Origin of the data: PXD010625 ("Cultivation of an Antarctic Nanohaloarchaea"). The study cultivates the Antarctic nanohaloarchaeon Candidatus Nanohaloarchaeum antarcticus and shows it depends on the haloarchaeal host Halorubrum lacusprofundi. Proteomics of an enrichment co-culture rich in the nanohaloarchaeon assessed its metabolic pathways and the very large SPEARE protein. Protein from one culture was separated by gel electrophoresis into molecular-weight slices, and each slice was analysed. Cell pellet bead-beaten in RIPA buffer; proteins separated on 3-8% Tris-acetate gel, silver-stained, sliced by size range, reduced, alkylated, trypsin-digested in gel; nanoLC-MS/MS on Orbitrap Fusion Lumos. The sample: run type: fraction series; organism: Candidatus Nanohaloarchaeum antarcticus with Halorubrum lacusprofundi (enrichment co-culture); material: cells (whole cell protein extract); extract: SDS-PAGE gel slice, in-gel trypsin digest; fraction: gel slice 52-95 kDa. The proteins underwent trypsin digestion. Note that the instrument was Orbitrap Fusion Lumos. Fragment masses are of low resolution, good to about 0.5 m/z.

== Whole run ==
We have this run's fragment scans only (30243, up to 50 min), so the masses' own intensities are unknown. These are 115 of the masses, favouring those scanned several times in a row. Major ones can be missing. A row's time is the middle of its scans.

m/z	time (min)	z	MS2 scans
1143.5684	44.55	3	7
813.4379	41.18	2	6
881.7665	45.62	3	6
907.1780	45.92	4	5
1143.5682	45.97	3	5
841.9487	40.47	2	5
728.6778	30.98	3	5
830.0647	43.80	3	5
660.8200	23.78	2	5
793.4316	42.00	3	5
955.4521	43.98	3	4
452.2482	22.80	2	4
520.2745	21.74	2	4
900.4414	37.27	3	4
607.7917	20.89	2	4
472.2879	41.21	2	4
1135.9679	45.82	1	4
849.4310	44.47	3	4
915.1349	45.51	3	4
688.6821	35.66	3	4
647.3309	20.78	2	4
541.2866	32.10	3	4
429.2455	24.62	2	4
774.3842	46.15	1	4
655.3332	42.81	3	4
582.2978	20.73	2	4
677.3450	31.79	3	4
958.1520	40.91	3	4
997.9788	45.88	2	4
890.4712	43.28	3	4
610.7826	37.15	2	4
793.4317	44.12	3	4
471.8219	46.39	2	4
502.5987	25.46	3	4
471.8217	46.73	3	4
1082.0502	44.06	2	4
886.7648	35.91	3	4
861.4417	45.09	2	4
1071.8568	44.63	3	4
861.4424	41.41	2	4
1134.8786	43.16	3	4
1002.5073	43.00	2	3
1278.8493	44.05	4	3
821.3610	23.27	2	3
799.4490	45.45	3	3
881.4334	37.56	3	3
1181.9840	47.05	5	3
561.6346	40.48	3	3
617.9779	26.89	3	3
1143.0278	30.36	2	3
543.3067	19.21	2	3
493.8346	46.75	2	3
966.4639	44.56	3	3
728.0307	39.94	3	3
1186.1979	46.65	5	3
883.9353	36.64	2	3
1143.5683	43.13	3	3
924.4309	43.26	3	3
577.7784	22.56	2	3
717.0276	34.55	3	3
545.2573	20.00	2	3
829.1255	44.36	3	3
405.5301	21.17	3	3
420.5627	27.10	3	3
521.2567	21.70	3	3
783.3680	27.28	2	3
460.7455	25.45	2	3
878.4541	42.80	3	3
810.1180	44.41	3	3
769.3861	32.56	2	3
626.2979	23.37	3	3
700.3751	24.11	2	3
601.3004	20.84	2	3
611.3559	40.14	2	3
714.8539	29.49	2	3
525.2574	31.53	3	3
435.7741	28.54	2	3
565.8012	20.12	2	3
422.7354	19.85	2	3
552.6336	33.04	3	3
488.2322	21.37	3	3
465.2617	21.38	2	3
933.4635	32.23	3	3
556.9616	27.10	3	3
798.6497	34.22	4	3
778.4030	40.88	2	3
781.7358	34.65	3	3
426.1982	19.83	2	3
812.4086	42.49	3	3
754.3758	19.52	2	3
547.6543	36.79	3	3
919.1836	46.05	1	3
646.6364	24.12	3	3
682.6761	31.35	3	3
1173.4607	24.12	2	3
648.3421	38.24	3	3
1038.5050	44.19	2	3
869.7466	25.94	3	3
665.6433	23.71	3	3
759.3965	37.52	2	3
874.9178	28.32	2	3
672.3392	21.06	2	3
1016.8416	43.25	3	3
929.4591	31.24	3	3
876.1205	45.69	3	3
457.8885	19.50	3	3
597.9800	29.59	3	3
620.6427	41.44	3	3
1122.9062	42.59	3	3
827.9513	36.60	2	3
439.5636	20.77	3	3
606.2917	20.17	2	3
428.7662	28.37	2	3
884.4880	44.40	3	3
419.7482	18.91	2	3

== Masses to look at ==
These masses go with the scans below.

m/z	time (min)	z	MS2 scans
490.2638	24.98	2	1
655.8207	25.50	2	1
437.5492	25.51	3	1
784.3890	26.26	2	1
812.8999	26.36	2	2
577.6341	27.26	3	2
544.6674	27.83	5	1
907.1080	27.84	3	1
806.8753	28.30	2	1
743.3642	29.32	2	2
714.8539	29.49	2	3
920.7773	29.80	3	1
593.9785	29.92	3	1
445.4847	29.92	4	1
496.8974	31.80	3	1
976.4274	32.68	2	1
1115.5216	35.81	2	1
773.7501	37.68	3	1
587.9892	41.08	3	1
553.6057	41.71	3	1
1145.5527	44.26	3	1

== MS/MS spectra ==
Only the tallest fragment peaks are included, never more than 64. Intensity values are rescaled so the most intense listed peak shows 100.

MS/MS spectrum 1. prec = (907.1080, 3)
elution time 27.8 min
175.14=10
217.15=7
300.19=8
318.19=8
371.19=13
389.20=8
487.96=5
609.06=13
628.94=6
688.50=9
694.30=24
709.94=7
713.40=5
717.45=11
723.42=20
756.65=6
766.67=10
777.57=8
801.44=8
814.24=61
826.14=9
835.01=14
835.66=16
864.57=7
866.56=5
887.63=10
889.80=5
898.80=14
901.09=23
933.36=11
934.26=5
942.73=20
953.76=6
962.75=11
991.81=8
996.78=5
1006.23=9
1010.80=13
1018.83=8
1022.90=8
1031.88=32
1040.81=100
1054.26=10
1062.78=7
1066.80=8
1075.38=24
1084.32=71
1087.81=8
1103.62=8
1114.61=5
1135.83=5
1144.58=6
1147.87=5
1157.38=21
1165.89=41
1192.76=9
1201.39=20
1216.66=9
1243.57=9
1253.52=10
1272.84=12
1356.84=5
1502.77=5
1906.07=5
Ranked matches:
1. SETAYSPVSQHLSDIETAREEGRR picked at isotope +1 (99%)
Ion assignments: 175.14 -> y1, 487.96 -> y8++, 1103.62 -> y9, 1216.66 -> y10, 609.06 -> y10++, 709.94 -> y12++, 766.67 -> y13++, 898.80 -> y15++, 942.73 -> y16++, 628.94 -> y16+++, 991.81 -> y17++, 1040.81 -> y18++, 1084.32 -> y19++, 723.42 -> y19+++, 777.57 -> y20+++, 1201.39 -> y21++, 801.44 -> y21+++, 217.15 -> b2, 318.19 -> b3, 389.20 -> b4, 1502.77 -> b14, 1272.84 -> b23++, 826.14 -> y14-H2O++, 300.19 -> b3-H2O, 371.19 -> b4-H2O or y3-NH3, 694.30 -> b13++ or y18+++, 835.01 -> y14++ or y22+++, 1031.88 -> y18-H2O++ or y18-NH3++, 1075.38 -> y19-H2O++ or y19-NH3++, 1165.89 -> y20++ or b21++, 901.09 -> prec-H2O+++

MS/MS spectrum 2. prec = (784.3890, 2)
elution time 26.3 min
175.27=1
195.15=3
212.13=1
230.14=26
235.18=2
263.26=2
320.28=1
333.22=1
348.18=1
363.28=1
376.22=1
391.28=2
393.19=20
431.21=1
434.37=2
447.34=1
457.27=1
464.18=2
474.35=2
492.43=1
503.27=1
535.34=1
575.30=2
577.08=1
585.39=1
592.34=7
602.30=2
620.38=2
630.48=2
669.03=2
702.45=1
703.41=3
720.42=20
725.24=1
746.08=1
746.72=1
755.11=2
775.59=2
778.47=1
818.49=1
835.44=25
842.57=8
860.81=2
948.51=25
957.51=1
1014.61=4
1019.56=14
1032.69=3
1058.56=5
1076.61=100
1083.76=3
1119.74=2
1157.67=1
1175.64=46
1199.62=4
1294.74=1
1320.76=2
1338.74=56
Ranked matches:
1. TQYVGAIDQGTTGTR (99%)
Ion assignments: 535.34 -> y5, 720.42 -> y7, 835.44 -> y8, 948.51 -> y9, 1019.56 -> y10, 1076.61 -> y11, 1175.64 -> y12, 1338.74 -> y13, 230.14 -> b2, 393.19 -> b3, 703.41 -> y7-NH3, 1058.56 -> y11-H2O, 602.30 -> b6-H2O, 464.18 -> a4

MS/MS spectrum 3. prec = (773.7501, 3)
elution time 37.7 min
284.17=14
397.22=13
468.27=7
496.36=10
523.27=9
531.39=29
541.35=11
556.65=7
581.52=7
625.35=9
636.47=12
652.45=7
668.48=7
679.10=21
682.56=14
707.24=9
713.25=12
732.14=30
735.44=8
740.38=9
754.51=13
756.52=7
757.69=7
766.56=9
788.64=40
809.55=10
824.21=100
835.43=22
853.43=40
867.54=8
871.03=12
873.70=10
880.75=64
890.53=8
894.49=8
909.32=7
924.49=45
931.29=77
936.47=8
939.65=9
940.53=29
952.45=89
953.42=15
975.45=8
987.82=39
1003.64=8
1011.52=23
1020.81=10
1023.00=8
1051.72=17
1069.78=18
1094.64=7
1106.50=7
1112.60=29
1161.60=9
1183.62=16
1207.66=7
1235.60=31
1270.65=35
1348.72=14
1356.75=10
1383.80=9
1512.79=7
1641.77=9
Ranked matches:
1. ESGALTIAIVTTPFTAEGEVRR picked at isotope +1 (99%)
Ion assignments: 1161.60 -> y10, 732.14 -> y13++, 788.64 -> y14++, 824.21 -> y15++, 931.29 -> y17++, 987.82 -> y18++, 1023.00 -> y19++, 1051.72 -> y20++, 1383.80 -> b14-H2O, 541.35 -> y4-H2O or b6-H2O, 682.56 -> y12++ or y19+++, 880.75 -> y16++ or b18++

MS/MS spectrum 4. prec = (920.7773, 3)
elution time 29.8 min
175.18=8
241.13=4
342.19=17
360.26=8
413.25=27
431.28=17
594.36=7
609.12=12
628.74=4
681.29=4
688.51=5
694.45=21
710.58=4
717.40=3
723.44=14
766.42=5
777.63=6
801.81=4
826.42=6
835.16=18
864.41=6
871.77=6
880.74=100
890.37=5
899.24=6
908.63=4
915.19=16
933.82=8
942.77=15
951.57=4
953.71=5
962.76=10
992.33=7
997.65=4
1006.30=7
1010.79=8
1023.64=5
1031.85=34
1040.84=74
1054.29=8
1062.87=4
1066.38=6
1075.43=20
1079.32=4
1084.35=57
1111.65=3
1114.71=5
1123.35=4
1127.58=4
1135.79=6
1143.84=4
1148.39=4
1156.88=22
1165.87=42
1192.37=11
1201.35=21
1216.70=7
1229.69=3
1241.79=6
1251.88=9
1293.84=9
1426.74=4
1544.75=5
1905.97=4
Ranked matches:
1. [Acetyl]-SETAYSPVSQHLSDIETAREEGRR (99%)
Ion assignments: 175.18 -> y1, 1216.70 -> y10, 609.12 -> y10++, 766.42 -> y13++, 835.16 -> y14++, 899.24 -> y15++, 942.77 -> y16++, 628.74 -> y16+++, 992.33 -> y17++, 1040.84 -> y18++, 694.45 -> y18+++, 1084.35 -> y19++, 723.44 -> y19+++, 1165.87 -> y20++, 777.63 -> y20+++, 1201.35 -> y21++, 1251.88 -> y22++, 360.26 -> b3, 431.28 -> b4, 594.36 -> b5, 681.29 -> b6, 1229.69 -> b11, 1544.75 -> b14, 1293.84 -> b23++, 1031.85 -> y18-H2O++, 1192.37 -> y21-H2O++, 241.13 -> b2-H2O, 342.19 -> b3-H2O, 413.25 -> b4-H2O, 933.82 -> y16-H2O++ or y16-NH3++, 1075.43 -> b10-NH3 or y19-H2O++, 1156.88 -> y20-H2O++ or y20-NH3++, 915.19 -> prec-H2O+++

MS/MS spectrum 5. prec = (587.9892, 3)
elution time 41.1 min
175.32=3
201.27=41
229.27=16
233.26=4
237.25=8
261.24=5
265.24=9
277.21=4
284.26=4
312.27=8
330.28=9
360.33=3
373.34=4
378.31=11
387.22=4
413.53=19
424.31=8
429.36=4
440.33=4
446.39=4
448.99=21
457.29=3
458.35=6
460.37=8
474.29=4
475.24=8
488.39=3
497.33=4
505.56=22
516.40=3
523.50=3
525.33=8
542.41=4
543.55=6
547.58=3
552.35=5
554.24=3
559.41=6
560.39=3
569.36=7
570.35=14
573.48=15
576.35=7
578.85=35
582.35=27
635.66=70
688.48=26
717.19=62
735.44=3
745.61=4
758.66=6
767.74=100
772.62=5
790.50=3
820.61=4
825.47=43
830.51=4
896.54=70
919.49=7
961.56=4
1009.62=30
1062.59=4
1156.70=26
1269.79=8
Ranked matches:
1. DLTYLFIAHDLSVVR (99%)
Ion assignments: 175.32 -> y1, 373.34 -> y3, 460.37 -> y4, 573.48 -> y5, 688.48 -> y6, 825.47 -> y7, 413.53 -> y7++, 896.54 -> y8, 448.99 -> y8++, 1009.62 -> y9, 505.56 -> y9++, 1156.70 -> y10, 578.85 -> y10++, 1269.79 -> y11, 635.66 -> y11++, 717.19 -> y12++, 767.74 -> y13++, 229.27 -> b2, 330.28 -> b3, 312.27 -> b3-H2O, 475.24 -> b4-H2O, 735.44 -> b6-H2O, 201.27 -> a2, 582.35 -> prec-H2O+++

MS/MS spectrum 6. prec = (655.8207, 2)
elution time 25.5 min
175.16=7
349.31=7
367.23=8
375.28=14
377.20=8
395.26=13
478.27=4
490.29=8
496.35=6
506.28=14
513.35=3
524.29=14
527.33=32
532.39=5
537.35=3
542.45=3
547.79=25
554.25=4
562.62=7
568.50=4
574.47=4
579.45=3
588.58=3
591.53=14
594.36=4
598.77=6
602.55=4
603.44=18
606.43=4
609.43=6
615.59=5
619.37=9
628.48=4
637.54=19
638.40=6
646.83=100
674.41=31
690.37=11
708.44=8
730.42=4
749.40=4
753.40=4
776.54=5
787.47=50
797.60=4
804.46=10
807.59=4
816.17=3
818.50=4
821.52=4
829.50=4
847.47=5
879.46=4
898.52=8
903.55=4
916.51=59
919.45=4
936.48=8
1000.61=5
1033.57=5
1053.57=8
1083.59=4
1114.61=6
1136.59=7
Ranked matches:
1. EGAHELALDAER (99%)
Ion assignments: 175.16 -> y1, 375.28 -> y3, 490.29 -> y4, 603.44 -> y5, 674.41 -> y6, 787.47 -> y7, 916.51 -> y8, 1053.57 -> y9, 527.33 -> y9++, 591.53 -> y11++, 395.26 -> b4, 524.29 -> b5, 637.54 -> b6, 708.44 -> b7, 821.52 -> b8, 936.48 -> b9, 1136.59 -> b11, 898.52 -> y8-H2O, 377.20 -> b4-H2O, 506.28 -> b5-H2O, 619.37 -> b6-H2O, 690.37 -> b7-H2O, 804.46 -> b8-NH3, 367.23 -> a4, 496.35 -> a5, 646.83 -> prec-H2O++, 638.40 -> b6 M+1

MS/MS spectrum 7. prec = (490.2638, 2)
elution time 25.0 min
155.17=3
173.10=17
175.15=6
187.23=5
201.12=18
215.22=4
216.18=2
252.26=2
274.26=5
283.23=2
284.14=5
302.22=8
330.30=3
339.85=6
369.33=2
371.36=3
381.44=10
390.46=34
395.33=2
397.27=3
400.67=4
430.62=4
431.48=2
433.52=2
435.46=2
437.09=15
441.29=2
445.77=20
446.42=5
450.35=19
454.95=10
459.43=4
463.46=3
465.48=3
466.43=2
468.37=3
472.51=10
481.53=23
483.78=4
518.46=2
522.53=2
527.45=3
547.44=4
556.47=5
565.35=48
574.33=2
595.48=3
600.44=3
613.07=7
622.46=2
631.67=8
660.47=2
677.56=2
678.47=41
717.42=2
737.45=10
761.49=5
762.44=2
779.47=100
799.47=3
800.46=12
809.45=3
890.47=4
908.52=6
Ranked matches:
1. AETLDFKR (99%)
Ion assignments: 175.15 -> y1, 450.35 -> y3, 565.35 -> y4, 678.47 -> y5, 779.47 -> y6, 390.46 -> y6++, 908.52 -> y7, 454.95 -> y7++, 201.12 -> b2, 302.22 -> b3, 660.47 -> y5-H2O, 761.49 -> y6-H2O, 381.44 -> y6-H2O++, 890.47 -> y7-H2O, 445.77 -> y7-H2O++, 284.14 -> b3-H2O, 397.27 -> b4-H2O, 173.10 -> a2, 481.53 -> prec-H2O++

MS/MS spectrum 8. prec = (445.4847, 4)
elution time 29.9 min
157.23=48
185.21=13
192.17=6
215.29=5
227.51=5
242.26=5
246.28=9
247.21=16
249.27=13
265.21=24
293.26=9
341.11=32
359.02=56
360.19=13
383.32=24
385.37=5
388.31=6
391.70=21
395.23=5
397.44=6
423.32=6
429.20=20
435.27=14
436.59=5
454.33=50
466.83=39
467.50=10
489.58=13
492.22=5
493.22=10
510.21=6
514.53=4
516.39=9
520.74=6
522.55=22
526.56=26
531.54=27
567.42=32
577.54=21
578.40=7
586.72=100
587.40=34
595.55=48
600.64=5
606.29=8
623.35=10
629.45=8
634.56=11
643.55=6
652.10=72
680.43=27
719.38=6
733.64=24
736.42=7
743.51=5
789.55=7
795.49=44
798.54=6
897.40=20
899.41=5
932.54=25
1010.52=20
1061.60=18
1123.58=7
Ranked matches:
1. AIEYIQEHDLLAHAR (99%)
Ion assignments: 246.28 -> y2, 383.32 -> y3, 192.17 -> y3++, 454.33 -> y4, 567.42 -> y5, 680.43 -> y6, 795.49 -> y7, 932.54 -> y8, 466.83 -> y8++, 1061.60 -> y9, 531.54 -> y9++, 595.55 -> y10++, 652.10 -> y11++, 435.27 -> y11+++, 733.64 -> y12++, 489.58 -> y12+++, 185.21 -> b2, 493.22 -> b8++, 522.55 -> y9-H2O++, 157.23 -> a2 or y1-H2O

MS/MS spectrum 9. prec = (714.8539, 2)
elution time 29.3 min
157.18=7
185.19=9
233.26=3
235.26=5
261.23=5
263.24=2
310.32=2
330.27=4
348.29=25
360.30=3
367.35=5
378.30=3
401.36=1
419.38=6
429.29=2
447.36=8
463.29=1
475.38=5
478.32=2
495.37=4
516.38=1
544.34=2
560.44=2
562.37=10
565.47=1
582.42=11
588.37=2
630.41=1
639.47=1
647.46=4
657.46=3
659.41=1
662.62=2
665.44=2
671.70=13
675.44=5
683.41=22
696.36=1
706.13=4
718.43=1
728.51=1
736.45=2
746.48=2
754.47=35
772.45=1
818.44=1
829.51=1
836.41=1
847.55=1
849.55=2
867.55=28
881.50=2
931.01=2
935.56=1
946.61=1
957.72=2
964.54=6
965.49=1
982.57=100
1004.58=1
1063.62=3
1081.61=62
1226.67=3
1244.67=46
Ranked matches:
1. SPYVDLATSQGYK (99%)
Ion assignments: 367.35 -> y3, 495.37 -> y4, 582.42 -> y5, 683.41 -> y6, 754.47 -> y7, 867.55 -> y8, 982.57 -> y9, 1081.61 -> y10, 1244.67 -> y11, 671.70 -> y12++, 185.19 -> b2, 348.29 -> b3, 447.36 -> b4, 562.37 -> b5, 675.44 -> b6, 746.48 -> b7, 847.55 -> b8, 478.32 -> y4-NH3, 736.45 -> y7-H2O, 964.54 -> y9-H2O, 1063.62 -> y10-H2O, 1226.67 -> y11-H2O, 330.27 -> b3-H2O, 657.46 -> b6-H2O, 157.18 -> a2, 419.38 -> a4, 647.46 -> a6, 706.13 -> prec-H2O++

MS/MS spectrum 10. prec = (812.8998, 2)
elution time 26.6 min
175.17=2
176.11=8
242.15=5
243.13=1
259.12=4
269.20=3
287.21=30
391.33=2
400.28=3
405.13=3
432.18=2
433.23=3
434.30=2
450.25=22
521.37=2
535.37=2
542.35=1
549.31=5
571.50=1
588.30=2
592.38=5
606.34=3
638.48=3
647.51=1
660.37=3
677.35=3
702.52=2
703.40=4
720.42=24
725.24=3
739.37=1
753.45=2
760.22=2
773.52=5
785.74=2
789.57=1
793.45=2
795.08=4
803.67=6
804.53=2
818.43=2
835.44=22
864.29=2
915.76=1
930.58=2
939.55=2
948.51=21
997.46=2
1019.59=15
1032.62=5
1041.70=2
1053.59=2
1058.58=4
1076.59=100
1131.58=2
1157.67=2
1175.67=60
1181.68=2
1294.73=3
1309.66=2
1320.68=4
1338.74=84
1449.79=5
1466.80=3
Against scan 2, this peptide measures about 57.02 Da heavier. Shared peaks include scan 2's y5, y7, y8, y9, y10, y11, y12 and y13. Shifted by that mass: scan 2's b2 to 287.21, b3 to 450.25.
Ranked matches:
1. [Carbamidomethyl]-TQYVGAIDQGTTGTR (60%)
Ion assignments: 175.17 -> y1, 535.37 -> y5, 592.38 -> y6, 720.42 -> y7, 835.44 -> y8, 948.51 -> y9, 1019.59 -> y10, 1076.59 -> y11, 1175.67 -> y12, 1338.74 -> y13, 1466.80 -> y14, 287.21 -> b2, 450.25 -> b3, 549.31 -> b4, 606.34 -> b5, 677.35 -> b6, 703.40 -> y7-NH3, 818.43 -> y8-NH3, 1058.58 -> y11-H2O, 1157.67 -> y12-H2O, 1320.68 -> y13-H2O, 1449.79 -> y14-NH3, 269.20 -> b2-H2O, 433.23 -> b3-NH3, 588.30 -> b5-H2O, 660.37 -> b6-NH3, 773.52 -> b7-NH3, 521.37 -> a4

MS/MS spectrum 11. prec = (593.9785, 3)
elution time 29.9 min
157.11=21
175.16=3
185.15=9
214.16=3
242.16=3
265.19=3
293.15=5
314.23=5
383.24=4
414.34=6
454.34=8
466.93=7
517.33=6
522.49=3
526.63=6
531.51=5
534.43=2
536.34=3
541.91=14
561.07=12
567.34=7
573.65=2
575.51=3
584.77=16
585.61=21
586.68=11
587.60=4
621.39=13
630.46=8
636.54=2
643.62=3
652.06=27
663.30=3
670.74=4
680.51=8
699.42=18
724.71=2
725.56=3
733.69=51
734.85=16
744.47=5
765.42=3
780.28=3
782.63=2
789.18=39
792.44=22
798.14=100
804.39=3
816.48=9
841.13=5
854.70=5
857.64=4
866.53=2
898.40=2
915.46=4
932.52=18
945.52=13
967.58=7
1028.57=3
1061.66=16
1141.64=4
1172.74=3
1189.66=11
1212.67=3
Ranked matches:
1. AIEYIQEHDLLAHAR picked at isotope +1 (99%)
Ion assignments: 175.16 -> y1, 383.24 -> y3, 454.34 -> y4, 567.34 -> y5, 680.51 -> y6, 932.52 -> y8, 466.93 -> y8++, 1061.66 -> y9, 531.51 -> y9++, 1189.66 -> y10, 652.06 -> y11++, 733.69 -> y12++, 798.14 -> y13++, 854.70 -> y14++, 185.15 -> b2, 314.23 -> b3, 1212.67 -> b10, 789.18 -> y13-H2O++, 157.11 -> y1-H2O or a2

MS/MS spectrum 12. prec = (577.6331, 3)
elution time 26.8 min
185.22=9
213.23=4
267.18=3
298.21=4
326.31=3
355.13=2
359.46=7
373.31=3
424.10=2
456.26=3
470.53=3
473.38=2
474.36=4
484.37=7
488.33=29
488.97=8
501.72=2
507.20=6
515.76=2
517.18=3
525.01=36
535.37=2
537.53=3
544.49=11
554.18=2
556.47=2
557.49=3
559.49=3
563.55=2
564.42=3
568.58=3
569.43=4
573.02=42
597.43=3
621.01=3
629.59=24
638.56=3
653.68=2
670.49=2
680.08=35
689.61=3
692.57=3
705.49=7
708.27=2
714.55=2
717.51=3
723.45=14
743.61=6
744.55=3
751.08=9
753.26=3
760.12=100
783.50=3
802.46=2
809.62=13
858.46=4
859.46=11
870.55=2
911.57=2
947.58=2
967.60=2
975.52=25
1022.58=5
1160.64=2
Ranked matches:
1. IVC[Carbamidomethyl]TIGPASDSRDAIR (99%)
Ion assignments: 717.51 -> y6, 544.49 -> y10++, 573.02 -> y11++, 680.08 -> y13++, 760.12 -> y14++, 809.62 -> y15++, 213.23 -> b2, 373.31 -> b3, 751.08 -> y14-H2O++, 569.43 -> b5-H2O, 723.45 -> b7-H2O, 185.22 -> a2, 629.59 -> y12++ or b12++

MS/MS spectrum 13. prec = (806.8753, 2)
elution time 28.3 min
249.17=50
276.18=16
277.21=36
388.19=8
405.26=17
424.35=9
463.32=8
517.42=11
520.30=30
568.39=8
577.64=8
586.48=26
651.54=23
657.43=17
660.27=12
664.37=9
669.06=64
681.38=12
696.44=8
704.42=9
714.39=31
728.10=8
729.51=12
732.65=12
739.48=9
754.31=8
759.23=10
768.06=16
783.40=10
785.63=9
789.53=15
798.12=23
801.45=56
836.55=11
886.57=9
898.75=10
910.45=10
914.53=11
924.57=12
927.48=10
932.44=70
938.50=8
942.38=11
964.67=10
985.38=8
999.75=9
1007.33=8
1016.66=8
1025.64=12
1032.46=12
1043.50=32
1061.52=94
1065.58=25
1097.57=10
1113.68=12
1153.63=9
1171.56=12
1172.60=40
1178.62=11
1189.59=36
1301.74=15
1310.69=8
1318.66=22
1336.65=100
Ranked matches:
1. YIFQEMSGHGGTTGK (99%)
Ion assignments: 463.32 -> y5, 520.30 -> y6, 657.43 -> y7, 714.39 -> y8, 801.45 -> y9, 932.44 -> y10, 1061.52 -> y11, 1189.59 -> y12, 1336.65 -> y13, 669.06 -> y13++, 277.21 -> b2, 424.35 -> b3, 681.38 -> b5, 388.19 -> y4-H2O, 696.44 -> y8-H2O, 783.40 -> y9-H2O, 1171.56 -> y12-H2O, 1318.66 -> y13-H2O, 664.37 -> b5-NH3, 938.50 -> b8-H2O, 249.17 -> a2, 1065.58 -> a9, 798.12 -> prec-H2O++

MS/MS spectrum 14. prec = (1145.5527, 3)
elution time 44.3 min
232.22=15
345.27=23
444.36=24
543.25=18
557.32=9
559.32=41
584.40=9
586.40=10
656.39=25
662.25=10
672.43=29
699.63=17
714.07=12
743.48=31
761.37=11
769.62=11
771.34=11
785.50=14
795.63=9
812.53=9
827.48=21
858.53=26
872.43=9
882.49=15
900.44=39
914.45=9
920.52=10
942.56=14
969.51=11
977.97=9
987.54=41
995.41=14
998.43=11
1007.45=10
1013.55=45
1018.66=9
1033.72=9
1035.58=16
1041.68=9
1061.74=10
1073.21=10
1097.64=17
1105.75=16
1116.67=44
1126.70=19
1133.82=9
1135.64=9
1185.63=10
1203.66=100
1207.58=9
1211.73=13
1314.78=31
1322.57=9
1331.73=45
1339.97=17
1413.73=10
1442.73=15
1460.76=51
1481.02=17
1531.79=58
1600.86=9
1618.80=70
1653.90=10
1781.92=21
Ranked matches:
1. AEVQDIDEIIVSLGGNYSAEQSEEDAIDVLGR (99%)
Ion assignments: 232.22 -> y2, 345.27 -> y3, 444.36 -> y4, 559.32 -> y5, 672.43 -> y6, 743.48 -> y7, 858.53 -> y8, 987.54 -> y9, 1203.66 -> y11, 1331.73 -> y12, 1460.76 -> y13, 1531.79 -> y14, 1618.80 -> y15, 1781.92 -> y16, 1105.75 -> y21++, 1211.73 -> y23++, 543.25 -> b5, 656.39 -> b6, 771.34 -> b7, 900.44 -> b8, 1013.55 -> b9, 1126.70 -> b10, 1653.90 -> b16, 827.48 -> b16++, 969.51 -> y9-H2O, 1185.63 -> y11-H2O, 1442.73 -> y13-H2O, 1600.86 -> y15-H2O, 1207.58 -> b11-H2O, 872.43 -> a8, 882.49 -> b8-H2O or y16-H2O++, 1116.67 -> y10 or b21++

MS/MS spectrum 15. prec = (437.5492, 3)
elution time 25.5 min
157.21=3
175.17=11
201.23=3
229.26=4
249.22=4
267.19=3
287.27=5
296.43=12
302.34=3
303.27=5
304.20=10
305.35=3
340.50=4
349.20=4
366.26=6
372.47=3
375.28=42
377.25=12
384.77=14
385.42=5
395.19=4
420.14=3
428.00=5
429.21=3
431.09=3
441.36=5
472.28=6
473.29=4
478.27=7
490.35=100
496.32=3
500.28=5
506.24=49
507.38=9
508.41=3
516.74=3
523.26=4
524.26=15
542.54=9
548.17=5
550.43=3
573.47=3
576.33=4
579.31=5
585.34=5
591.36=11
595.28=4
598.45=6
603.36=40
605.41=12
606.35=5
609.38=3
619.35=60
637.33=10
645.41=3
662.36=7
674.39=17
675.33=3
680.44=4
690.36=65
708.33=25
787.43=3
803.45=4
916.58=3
Same neutral mass as scan 6, in a different charge state and at about the same time. The peaks in common include that scan's y1, y3, y4, y5, y6, y7, y8 and y11++.
Ranked matches:
1. EGAHELALDAER (99%)
Ion assignments: 175.17 -> y1, 304.20 -> y2, 375.28 -> y3, 490.35 -> y4, 603.36 -> y5, 674.39 -> y6, 787.43 -> y7, 916.58 -> y8, 591.36 -> y11++, 395.19 -> b4, 524.26 -> b5, 637.33 -> b6, 708.33 -> b7, 472.28 -> y4-H2O, 585.34 -> y5-H2O, 377.25 -> b4-H2O, 506.24 -> b5-H2O, 619.35 -> b6-H2O, 690.36 -> b7-H2O, 803.45 -> b8-H2O, 507.38 -> b5-H2O M+1, 675.33 -> y6 M+1

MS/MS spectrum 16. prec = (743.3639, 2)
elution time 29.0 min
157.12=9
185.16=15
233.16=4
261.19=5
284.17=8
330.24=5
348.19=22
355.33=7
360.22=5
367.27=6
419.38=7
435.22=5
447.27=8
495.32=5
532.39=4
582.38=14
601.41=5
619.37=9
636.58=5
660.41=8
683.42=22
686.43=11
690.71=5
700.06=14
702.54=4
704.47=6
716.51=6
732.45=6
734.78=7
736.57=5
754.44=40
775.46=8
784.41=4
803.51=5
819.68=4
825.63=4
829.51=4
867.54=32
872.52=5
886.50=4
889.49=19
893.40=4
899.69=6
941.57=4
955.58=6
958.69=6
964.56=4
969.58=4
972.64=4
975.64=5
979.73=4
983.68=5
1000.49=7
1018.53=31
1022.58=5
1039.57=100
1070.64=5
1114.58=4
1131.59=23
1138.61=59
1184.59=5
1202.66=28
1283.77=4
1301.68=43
Relative to scan 9, this peptide measures about 57.02 Da heavier. Shared peaks include scan 9's b3, b4, y3, y4, y5, y6, y7 and y8. Shifted by that mass: scan 9's b5 to 619.37, b6 to 732.45, b7 to 803.51, y9 to 1039.57, y10 to 1138.61.
Ranked matches:
1. SPYVD[Carbamidomethyl]LATSQGYK (90%)
Ion assignments: 367.27 -> y3, 495.32 -> y4, 582.38 -> y5, 683.42 -> y6, 754.44 -> y7, 867.54 -> y8, 1039.57 -> y9, 1138.61 -> y10, 1301.68 -> y11, 700.06 -> y12++, 185.16 -> b2, 348.19 -> b3, 447.27 -> b4, 619.37 -> b5, 732.45 -> b6, 803.51 -> b7, 1022.58 -> y9-NH3, 1283.77 -> y11-H2O, 330.24 -> b3-H2O, 601.41 -> b5-H2O, 886.50 -> b8-H2O, 157.12 -> a2, 419.38 -> a4, 704.47 -> a6, 775.46 -> a7

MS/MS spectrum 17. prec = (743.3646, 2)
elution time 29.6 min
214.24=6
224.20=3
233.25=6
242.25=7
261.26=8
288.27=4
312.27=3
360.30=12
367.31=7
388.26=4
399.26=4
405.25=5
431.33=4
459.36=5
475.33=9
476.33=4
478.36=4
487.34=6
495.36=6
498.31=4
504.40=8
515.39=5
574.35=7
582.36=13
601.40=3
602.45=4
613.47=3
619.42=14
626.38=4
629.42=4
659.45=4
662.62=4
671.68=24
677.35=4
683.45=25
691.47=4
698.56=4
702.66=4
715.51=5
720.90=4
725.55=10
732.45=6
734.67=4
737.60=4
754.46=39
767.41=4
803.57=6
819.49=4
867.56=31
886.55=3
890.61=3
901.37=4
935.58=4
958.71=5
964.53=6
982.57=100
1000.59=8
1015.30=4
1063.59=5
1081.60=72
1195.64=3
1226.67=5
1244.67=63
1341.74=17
The same precursor as scan 16. A modification may sit on another residue here, which would move the fragments between the two sites. Shared peaks include that scan's b6, b7, y3, y4, y5, y6, y7 and y8.
Ranked matches:
1. [Carbamidomethyl]-SPYVDLATSQGYK (65%)
Ion assignments: 367.31 -> y3, 495.36 -> y4, 582.36 -> y5, 683.45 -> y6, 754.46 -> y7, 867.56 -> y8, 982.57 -> y9, 1081.60 -> y10, 1244.67 -> y11, 1341.74 -> y12, 671.68 -> y12++, 242.25 -> b2, 405.25 -> b3, 504.40 -> b4, 619.42 -> b5, 732.45 -> b6, 803.57 -> b7, 478.36 -> y4-NH3, 964.53 -> y9-H2O, 1063.59 -> y10-H2O, 1226.67 -> y11-H2O, 224.20 -> b2-H2O, 601.40 -> b5-H2O, 886.55 -> b8-H2O, 214.24 -> a2

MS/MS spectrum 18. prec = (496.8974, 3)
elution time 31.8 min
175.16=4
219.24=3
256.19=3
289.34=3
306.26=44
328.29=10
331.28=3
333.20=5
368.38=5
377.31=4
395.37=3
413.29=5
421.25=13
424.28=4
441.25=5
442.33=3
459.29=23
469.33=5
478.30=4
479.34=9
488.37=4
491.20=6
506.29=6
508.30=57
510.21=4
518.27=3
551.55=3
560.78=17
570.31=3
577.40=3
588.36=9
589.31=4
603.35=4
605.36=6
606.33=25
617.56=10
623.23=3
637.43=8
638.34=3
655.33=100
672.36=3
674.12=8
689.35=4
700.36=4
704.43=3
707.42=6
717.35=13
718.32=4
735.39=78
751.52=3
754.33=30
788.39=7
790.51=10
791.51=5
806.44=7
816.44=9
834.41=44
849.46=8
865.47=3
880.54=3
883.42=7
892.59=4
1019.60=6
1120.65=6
Ranked matches:
1. KTNDFEVFSDMR (99%)
Ion assignments: 175.16 -> y1, 306.26 -> y2, 421.25 -> y3, 508.30 -> y4, 655.33 -> y5, 328.29 -> y5++, 754.33 -> y6, 883.42 -> y7, 459.29 -> b4, 606.33 -> b5, 735.39 -> b6, 368.38 -> b6++, 834.41 -> b7, 865.47 -> y7-H2O, 441.25 -> b4-H2O, 588.36 -> b5-H2O, 717.35 -> b6-H2O, 816.44 -> b7-H2O

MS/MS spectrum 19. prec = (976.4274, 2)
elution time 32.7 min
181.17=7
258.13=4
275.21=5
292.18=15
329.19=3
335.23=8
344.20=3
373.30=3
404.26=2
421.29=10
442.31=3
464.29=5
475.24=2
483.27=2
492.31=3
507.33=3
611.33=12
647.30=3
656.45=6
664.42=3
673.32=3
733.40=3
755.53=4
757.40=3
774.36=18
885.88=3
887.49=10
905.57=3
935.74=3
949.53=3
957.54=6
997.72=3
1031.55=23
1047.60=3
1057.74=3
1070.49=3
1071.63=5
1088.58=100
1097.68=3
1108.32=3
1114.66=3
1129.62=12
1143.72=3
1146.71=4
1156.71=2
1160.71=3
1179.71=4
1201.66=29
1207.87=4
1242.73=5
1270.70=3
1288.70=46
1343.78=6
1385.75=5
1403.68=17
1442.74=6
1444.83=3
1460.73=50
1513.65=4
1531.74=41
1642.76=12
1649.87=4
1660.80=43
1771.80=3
Ranked matches:
1. YQEAGDSIGGSIYFEC[Carbamidomethyl]R (99%)
Ion assignments: 335.23 -> y2, 611.33 -> y4, 774.36 -> y5, 887.49 -> y6, 1031.55 -> y8, 1088.58 -> y9, 1201.66 -> y10, 1288.70 -> y11, 1403.68 -> y12, 1460.73 -> y13, 1531.74 -> y14, 1660.80 -> y15, 292.18 -> b2, 421.29 -> b3, 492.31 -> b4, 664.42 -> b6, 957.54 -> y7-NH3, 507.33 -> y8-H2O++, 1070.49 -> y9-H2O, 1270.70 -> y11-H2O, 1385.75 -> y12-H2O, 1442.74 -> y13-H2O, 1642.76 -> y15-H2O, 1771.80 -> y16-NH3, 275.21 -> b2-NH3, 404.26 -> b3-NH3, 475.24 -> b4-NH3, 647.30 -> b6-NH3, 733.40 -> b7-H2O, 1047.60 -> b11-H2O, 1160.71 -> b12-H2O

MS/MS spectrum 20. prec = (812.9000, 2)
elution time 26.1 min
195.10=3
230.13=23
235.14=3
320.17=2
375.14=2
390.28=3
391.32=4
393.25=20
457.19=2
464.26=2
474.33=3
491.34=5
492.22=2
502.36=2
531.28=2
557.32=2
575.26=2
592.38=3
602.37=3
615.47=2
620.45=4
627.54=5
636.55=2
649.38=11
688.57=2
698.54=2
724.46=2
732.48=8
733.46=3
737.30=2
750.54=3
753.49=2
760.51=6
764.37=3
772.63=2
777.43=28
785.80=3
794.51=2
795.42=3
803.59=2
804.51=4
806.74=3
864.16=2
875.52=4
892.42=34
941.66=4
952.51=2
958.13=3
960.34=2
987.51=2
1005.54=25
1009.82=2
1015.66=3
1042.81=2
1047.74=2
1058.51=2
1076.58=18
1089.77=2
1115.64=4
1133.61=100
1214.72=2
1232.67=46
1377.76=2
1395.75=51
Ranked matches: not identified

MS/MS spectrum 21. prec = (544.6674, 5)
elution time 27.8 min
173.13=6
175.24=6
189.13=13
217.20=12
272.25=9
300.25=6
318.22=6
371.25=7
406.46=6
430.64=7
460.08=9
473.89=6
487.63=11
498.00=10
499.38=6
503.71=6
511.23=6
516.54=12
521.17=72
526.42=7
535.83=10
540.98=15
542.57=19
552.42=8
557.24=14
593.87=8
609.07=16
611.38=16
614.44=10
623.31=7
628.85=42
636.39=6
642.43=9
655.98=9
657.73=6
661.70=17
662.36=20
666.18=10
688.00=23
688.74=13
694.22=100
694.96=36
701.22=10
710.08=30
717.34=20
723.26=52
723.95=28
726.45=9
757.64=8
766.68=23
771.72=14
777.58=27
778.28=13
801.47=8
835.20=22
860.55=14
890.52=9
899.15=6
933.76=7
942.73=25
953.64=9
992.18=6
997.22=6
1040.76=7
Ranked matches:
1. SETAYSPVSQHLSDIETAREEGRR picked at isotope +1 (99%)
Ion assignments: 175.24 -> y1, 609.07 -> y10++, 710.08 -> y12++, 473.89 -> y12+++, 766.68 -> y13++, 557.24 -> y14+++, 899.15 -> y15++, 942.73 -> y16++, 628.85 -> y16+++, 992.18 -> y17++, 1040.76 -> y18++, 723.26 -> y19+++, 217.20 -> b2, 318.22 -> b3, 499.38 -> y4-H2O, 300.25 -> b3-H2O, 189.13 -> a2, 694.22 -> b13++ or y18+++, 835.20 -> y14++ or b8, 540.98 -> prec-H2O^5

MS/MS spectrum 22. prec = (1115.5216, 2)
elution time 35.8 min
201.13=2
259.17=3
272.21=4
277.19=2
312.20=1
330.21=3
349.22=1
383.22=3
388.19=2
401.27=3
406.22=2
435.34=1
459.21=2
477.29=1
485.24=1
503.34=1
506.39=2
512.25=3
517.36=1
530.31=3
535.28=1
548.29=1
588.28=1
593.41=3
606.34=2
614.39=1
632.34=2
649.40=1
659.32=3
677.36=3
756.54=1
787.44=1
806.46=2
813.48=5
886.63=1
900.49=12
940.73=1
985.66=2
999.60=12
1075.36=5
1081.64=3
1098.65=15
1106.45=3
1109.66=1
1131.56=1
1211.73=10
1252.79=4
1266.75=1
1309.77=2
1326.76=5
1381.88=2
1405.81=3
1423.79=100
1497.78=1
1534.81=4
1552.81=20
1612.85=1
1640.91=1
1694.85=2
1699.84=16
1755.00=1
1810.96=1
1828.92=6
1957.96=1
Ranked matches:
1. EAAEEFEPDIVVSGYSAYPR picked at isotope +1 (99%)
Ion assignments: 435.34 -> y3, 506.39 -> y4, 593.41 -> y5, 813.48 -> y7, 900.49 -> y8, 999.60 -> y9, 1098.65 -> y10, 1211.73 -> y11, 1326.76 -> y12, 1423.79 -> y13, 1552.81 -> y14, 1699.84 -> y15, 1828.92 -> y16, 201.13 -> b2, 401.27 -> b4, 530.31 -> b5, 677.36 -> b6, 806.46 -> b7, 1131.56 -> b10, 1081.64 -> y10-NH3, 1405.81 -> y13-H2O, 1534.81 -> y14-H2O, 1810.96 -> y16-H2O, 383.22 -> b4-H2O, 512.25 -> b5-H2O, 659.32 -> b6-H2O

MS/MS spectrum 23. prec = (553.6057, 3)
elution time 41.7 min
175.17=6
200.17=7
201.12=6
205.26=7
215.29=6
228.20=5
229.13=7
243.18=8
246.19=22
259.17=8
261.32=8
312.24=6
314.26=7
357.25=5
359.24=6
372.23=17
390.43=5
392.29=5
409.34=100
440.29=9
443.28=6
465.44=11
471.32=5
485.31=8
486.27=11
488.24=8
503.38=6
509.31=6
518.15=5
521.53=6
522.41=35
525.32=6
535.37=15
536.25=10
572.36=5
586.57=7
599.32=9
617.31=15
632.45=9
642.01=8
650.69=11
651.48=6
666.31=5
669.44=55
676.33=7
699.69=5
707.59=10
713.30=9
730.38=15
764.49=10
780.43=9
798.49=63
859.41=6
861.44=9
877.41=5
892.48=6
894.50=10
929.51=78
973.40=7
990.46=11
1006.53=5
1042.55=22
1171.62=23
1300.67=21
Ranked matches:
1. MNIEEIMEFLPHR (99%)
Ion assignments: 175.17 -> y1, 312.24 -> y2, 409.34 -> y3, 205.26 -> y3++, 522.41 -> y4, 669.44 -> y5, 798.49 -> y6, 929.51 -> y7, 465.44 -> y7++, 1042.55 -> y8, 1171.62 -> y9, 586.57 -> y9++, 1300.67 -> y10, 650.69 -> y10++, 707.59 -> y11++, 764.49 -> y12++, 246.19 -> b2, 359.24 -> b3, 488.24 -> b4, 617.31 -> b5, 730.38 -> b6, 861.44 -> b7, 990.46 -> b8, 392.29 -> y3-NH3, 780.43 -> y6-H2O, 642.01 -> y10-H2O++, 228.20 -> b2-H2O, 229.13 -> b2-NH3, 471.32 -> b4-NH3, 599.32 -> b5-H2O, 973.40 -> b8-NH3

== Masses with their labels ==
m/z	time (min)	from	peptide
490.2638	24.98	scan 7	AETLDFKR
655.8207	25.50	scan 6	EGAHELALDAER
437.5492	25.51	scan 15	EGAHELALDAER
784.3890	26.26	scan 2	TQYVGAIDQGTTGTR
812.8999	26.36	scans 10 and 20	[Carbamidomethyl]-TQYVGAIDQGTTGTR (uncertain)
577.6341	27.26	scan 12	IVC[Carbamidomethyl]TIGPASDSRDAIR
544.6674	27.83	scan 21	SETAYSPVSQHLSDIETAREEGRR picked at isotope +1
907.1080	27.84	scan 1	SETAYSPVSQHLSDIETAREEGRR picked at isotope +1
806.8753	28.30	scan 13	YIFQEMSGHGGTTGK
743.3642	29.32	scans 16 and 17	SPYVD[Carbamidomethyl]LATSQGYK
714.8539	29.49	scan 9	SPYVDLATSQGYK
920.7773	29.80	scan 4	[Acetyl]-SETAYSPVSQHLSDIETAREEGRR
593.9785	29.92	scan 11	AIEYIQEHDLLAHAR picked at isotope +1
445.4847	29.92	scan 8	AIEYIQEHDLLAHAR
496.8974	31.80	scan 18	KTNDFEVFSDMR
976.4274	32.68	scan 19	YQEAGDSIGGSIYFEC[Carbamidomethyl]R
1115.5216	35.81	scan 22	EAAEEFEPDIVVSGYSAYPR picked at isotope +1
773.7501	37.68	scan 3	ESGALTIAIVTTPFTAEGEVRR picked at isotope +1
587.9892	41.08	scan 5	DLTYLFIAHDLSVVR
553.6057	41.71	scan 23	MNIEEIMEFLPHR
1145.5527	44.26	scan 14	AEVQDIDEIIVSLGGNYSAEQSEEDAIDVLGR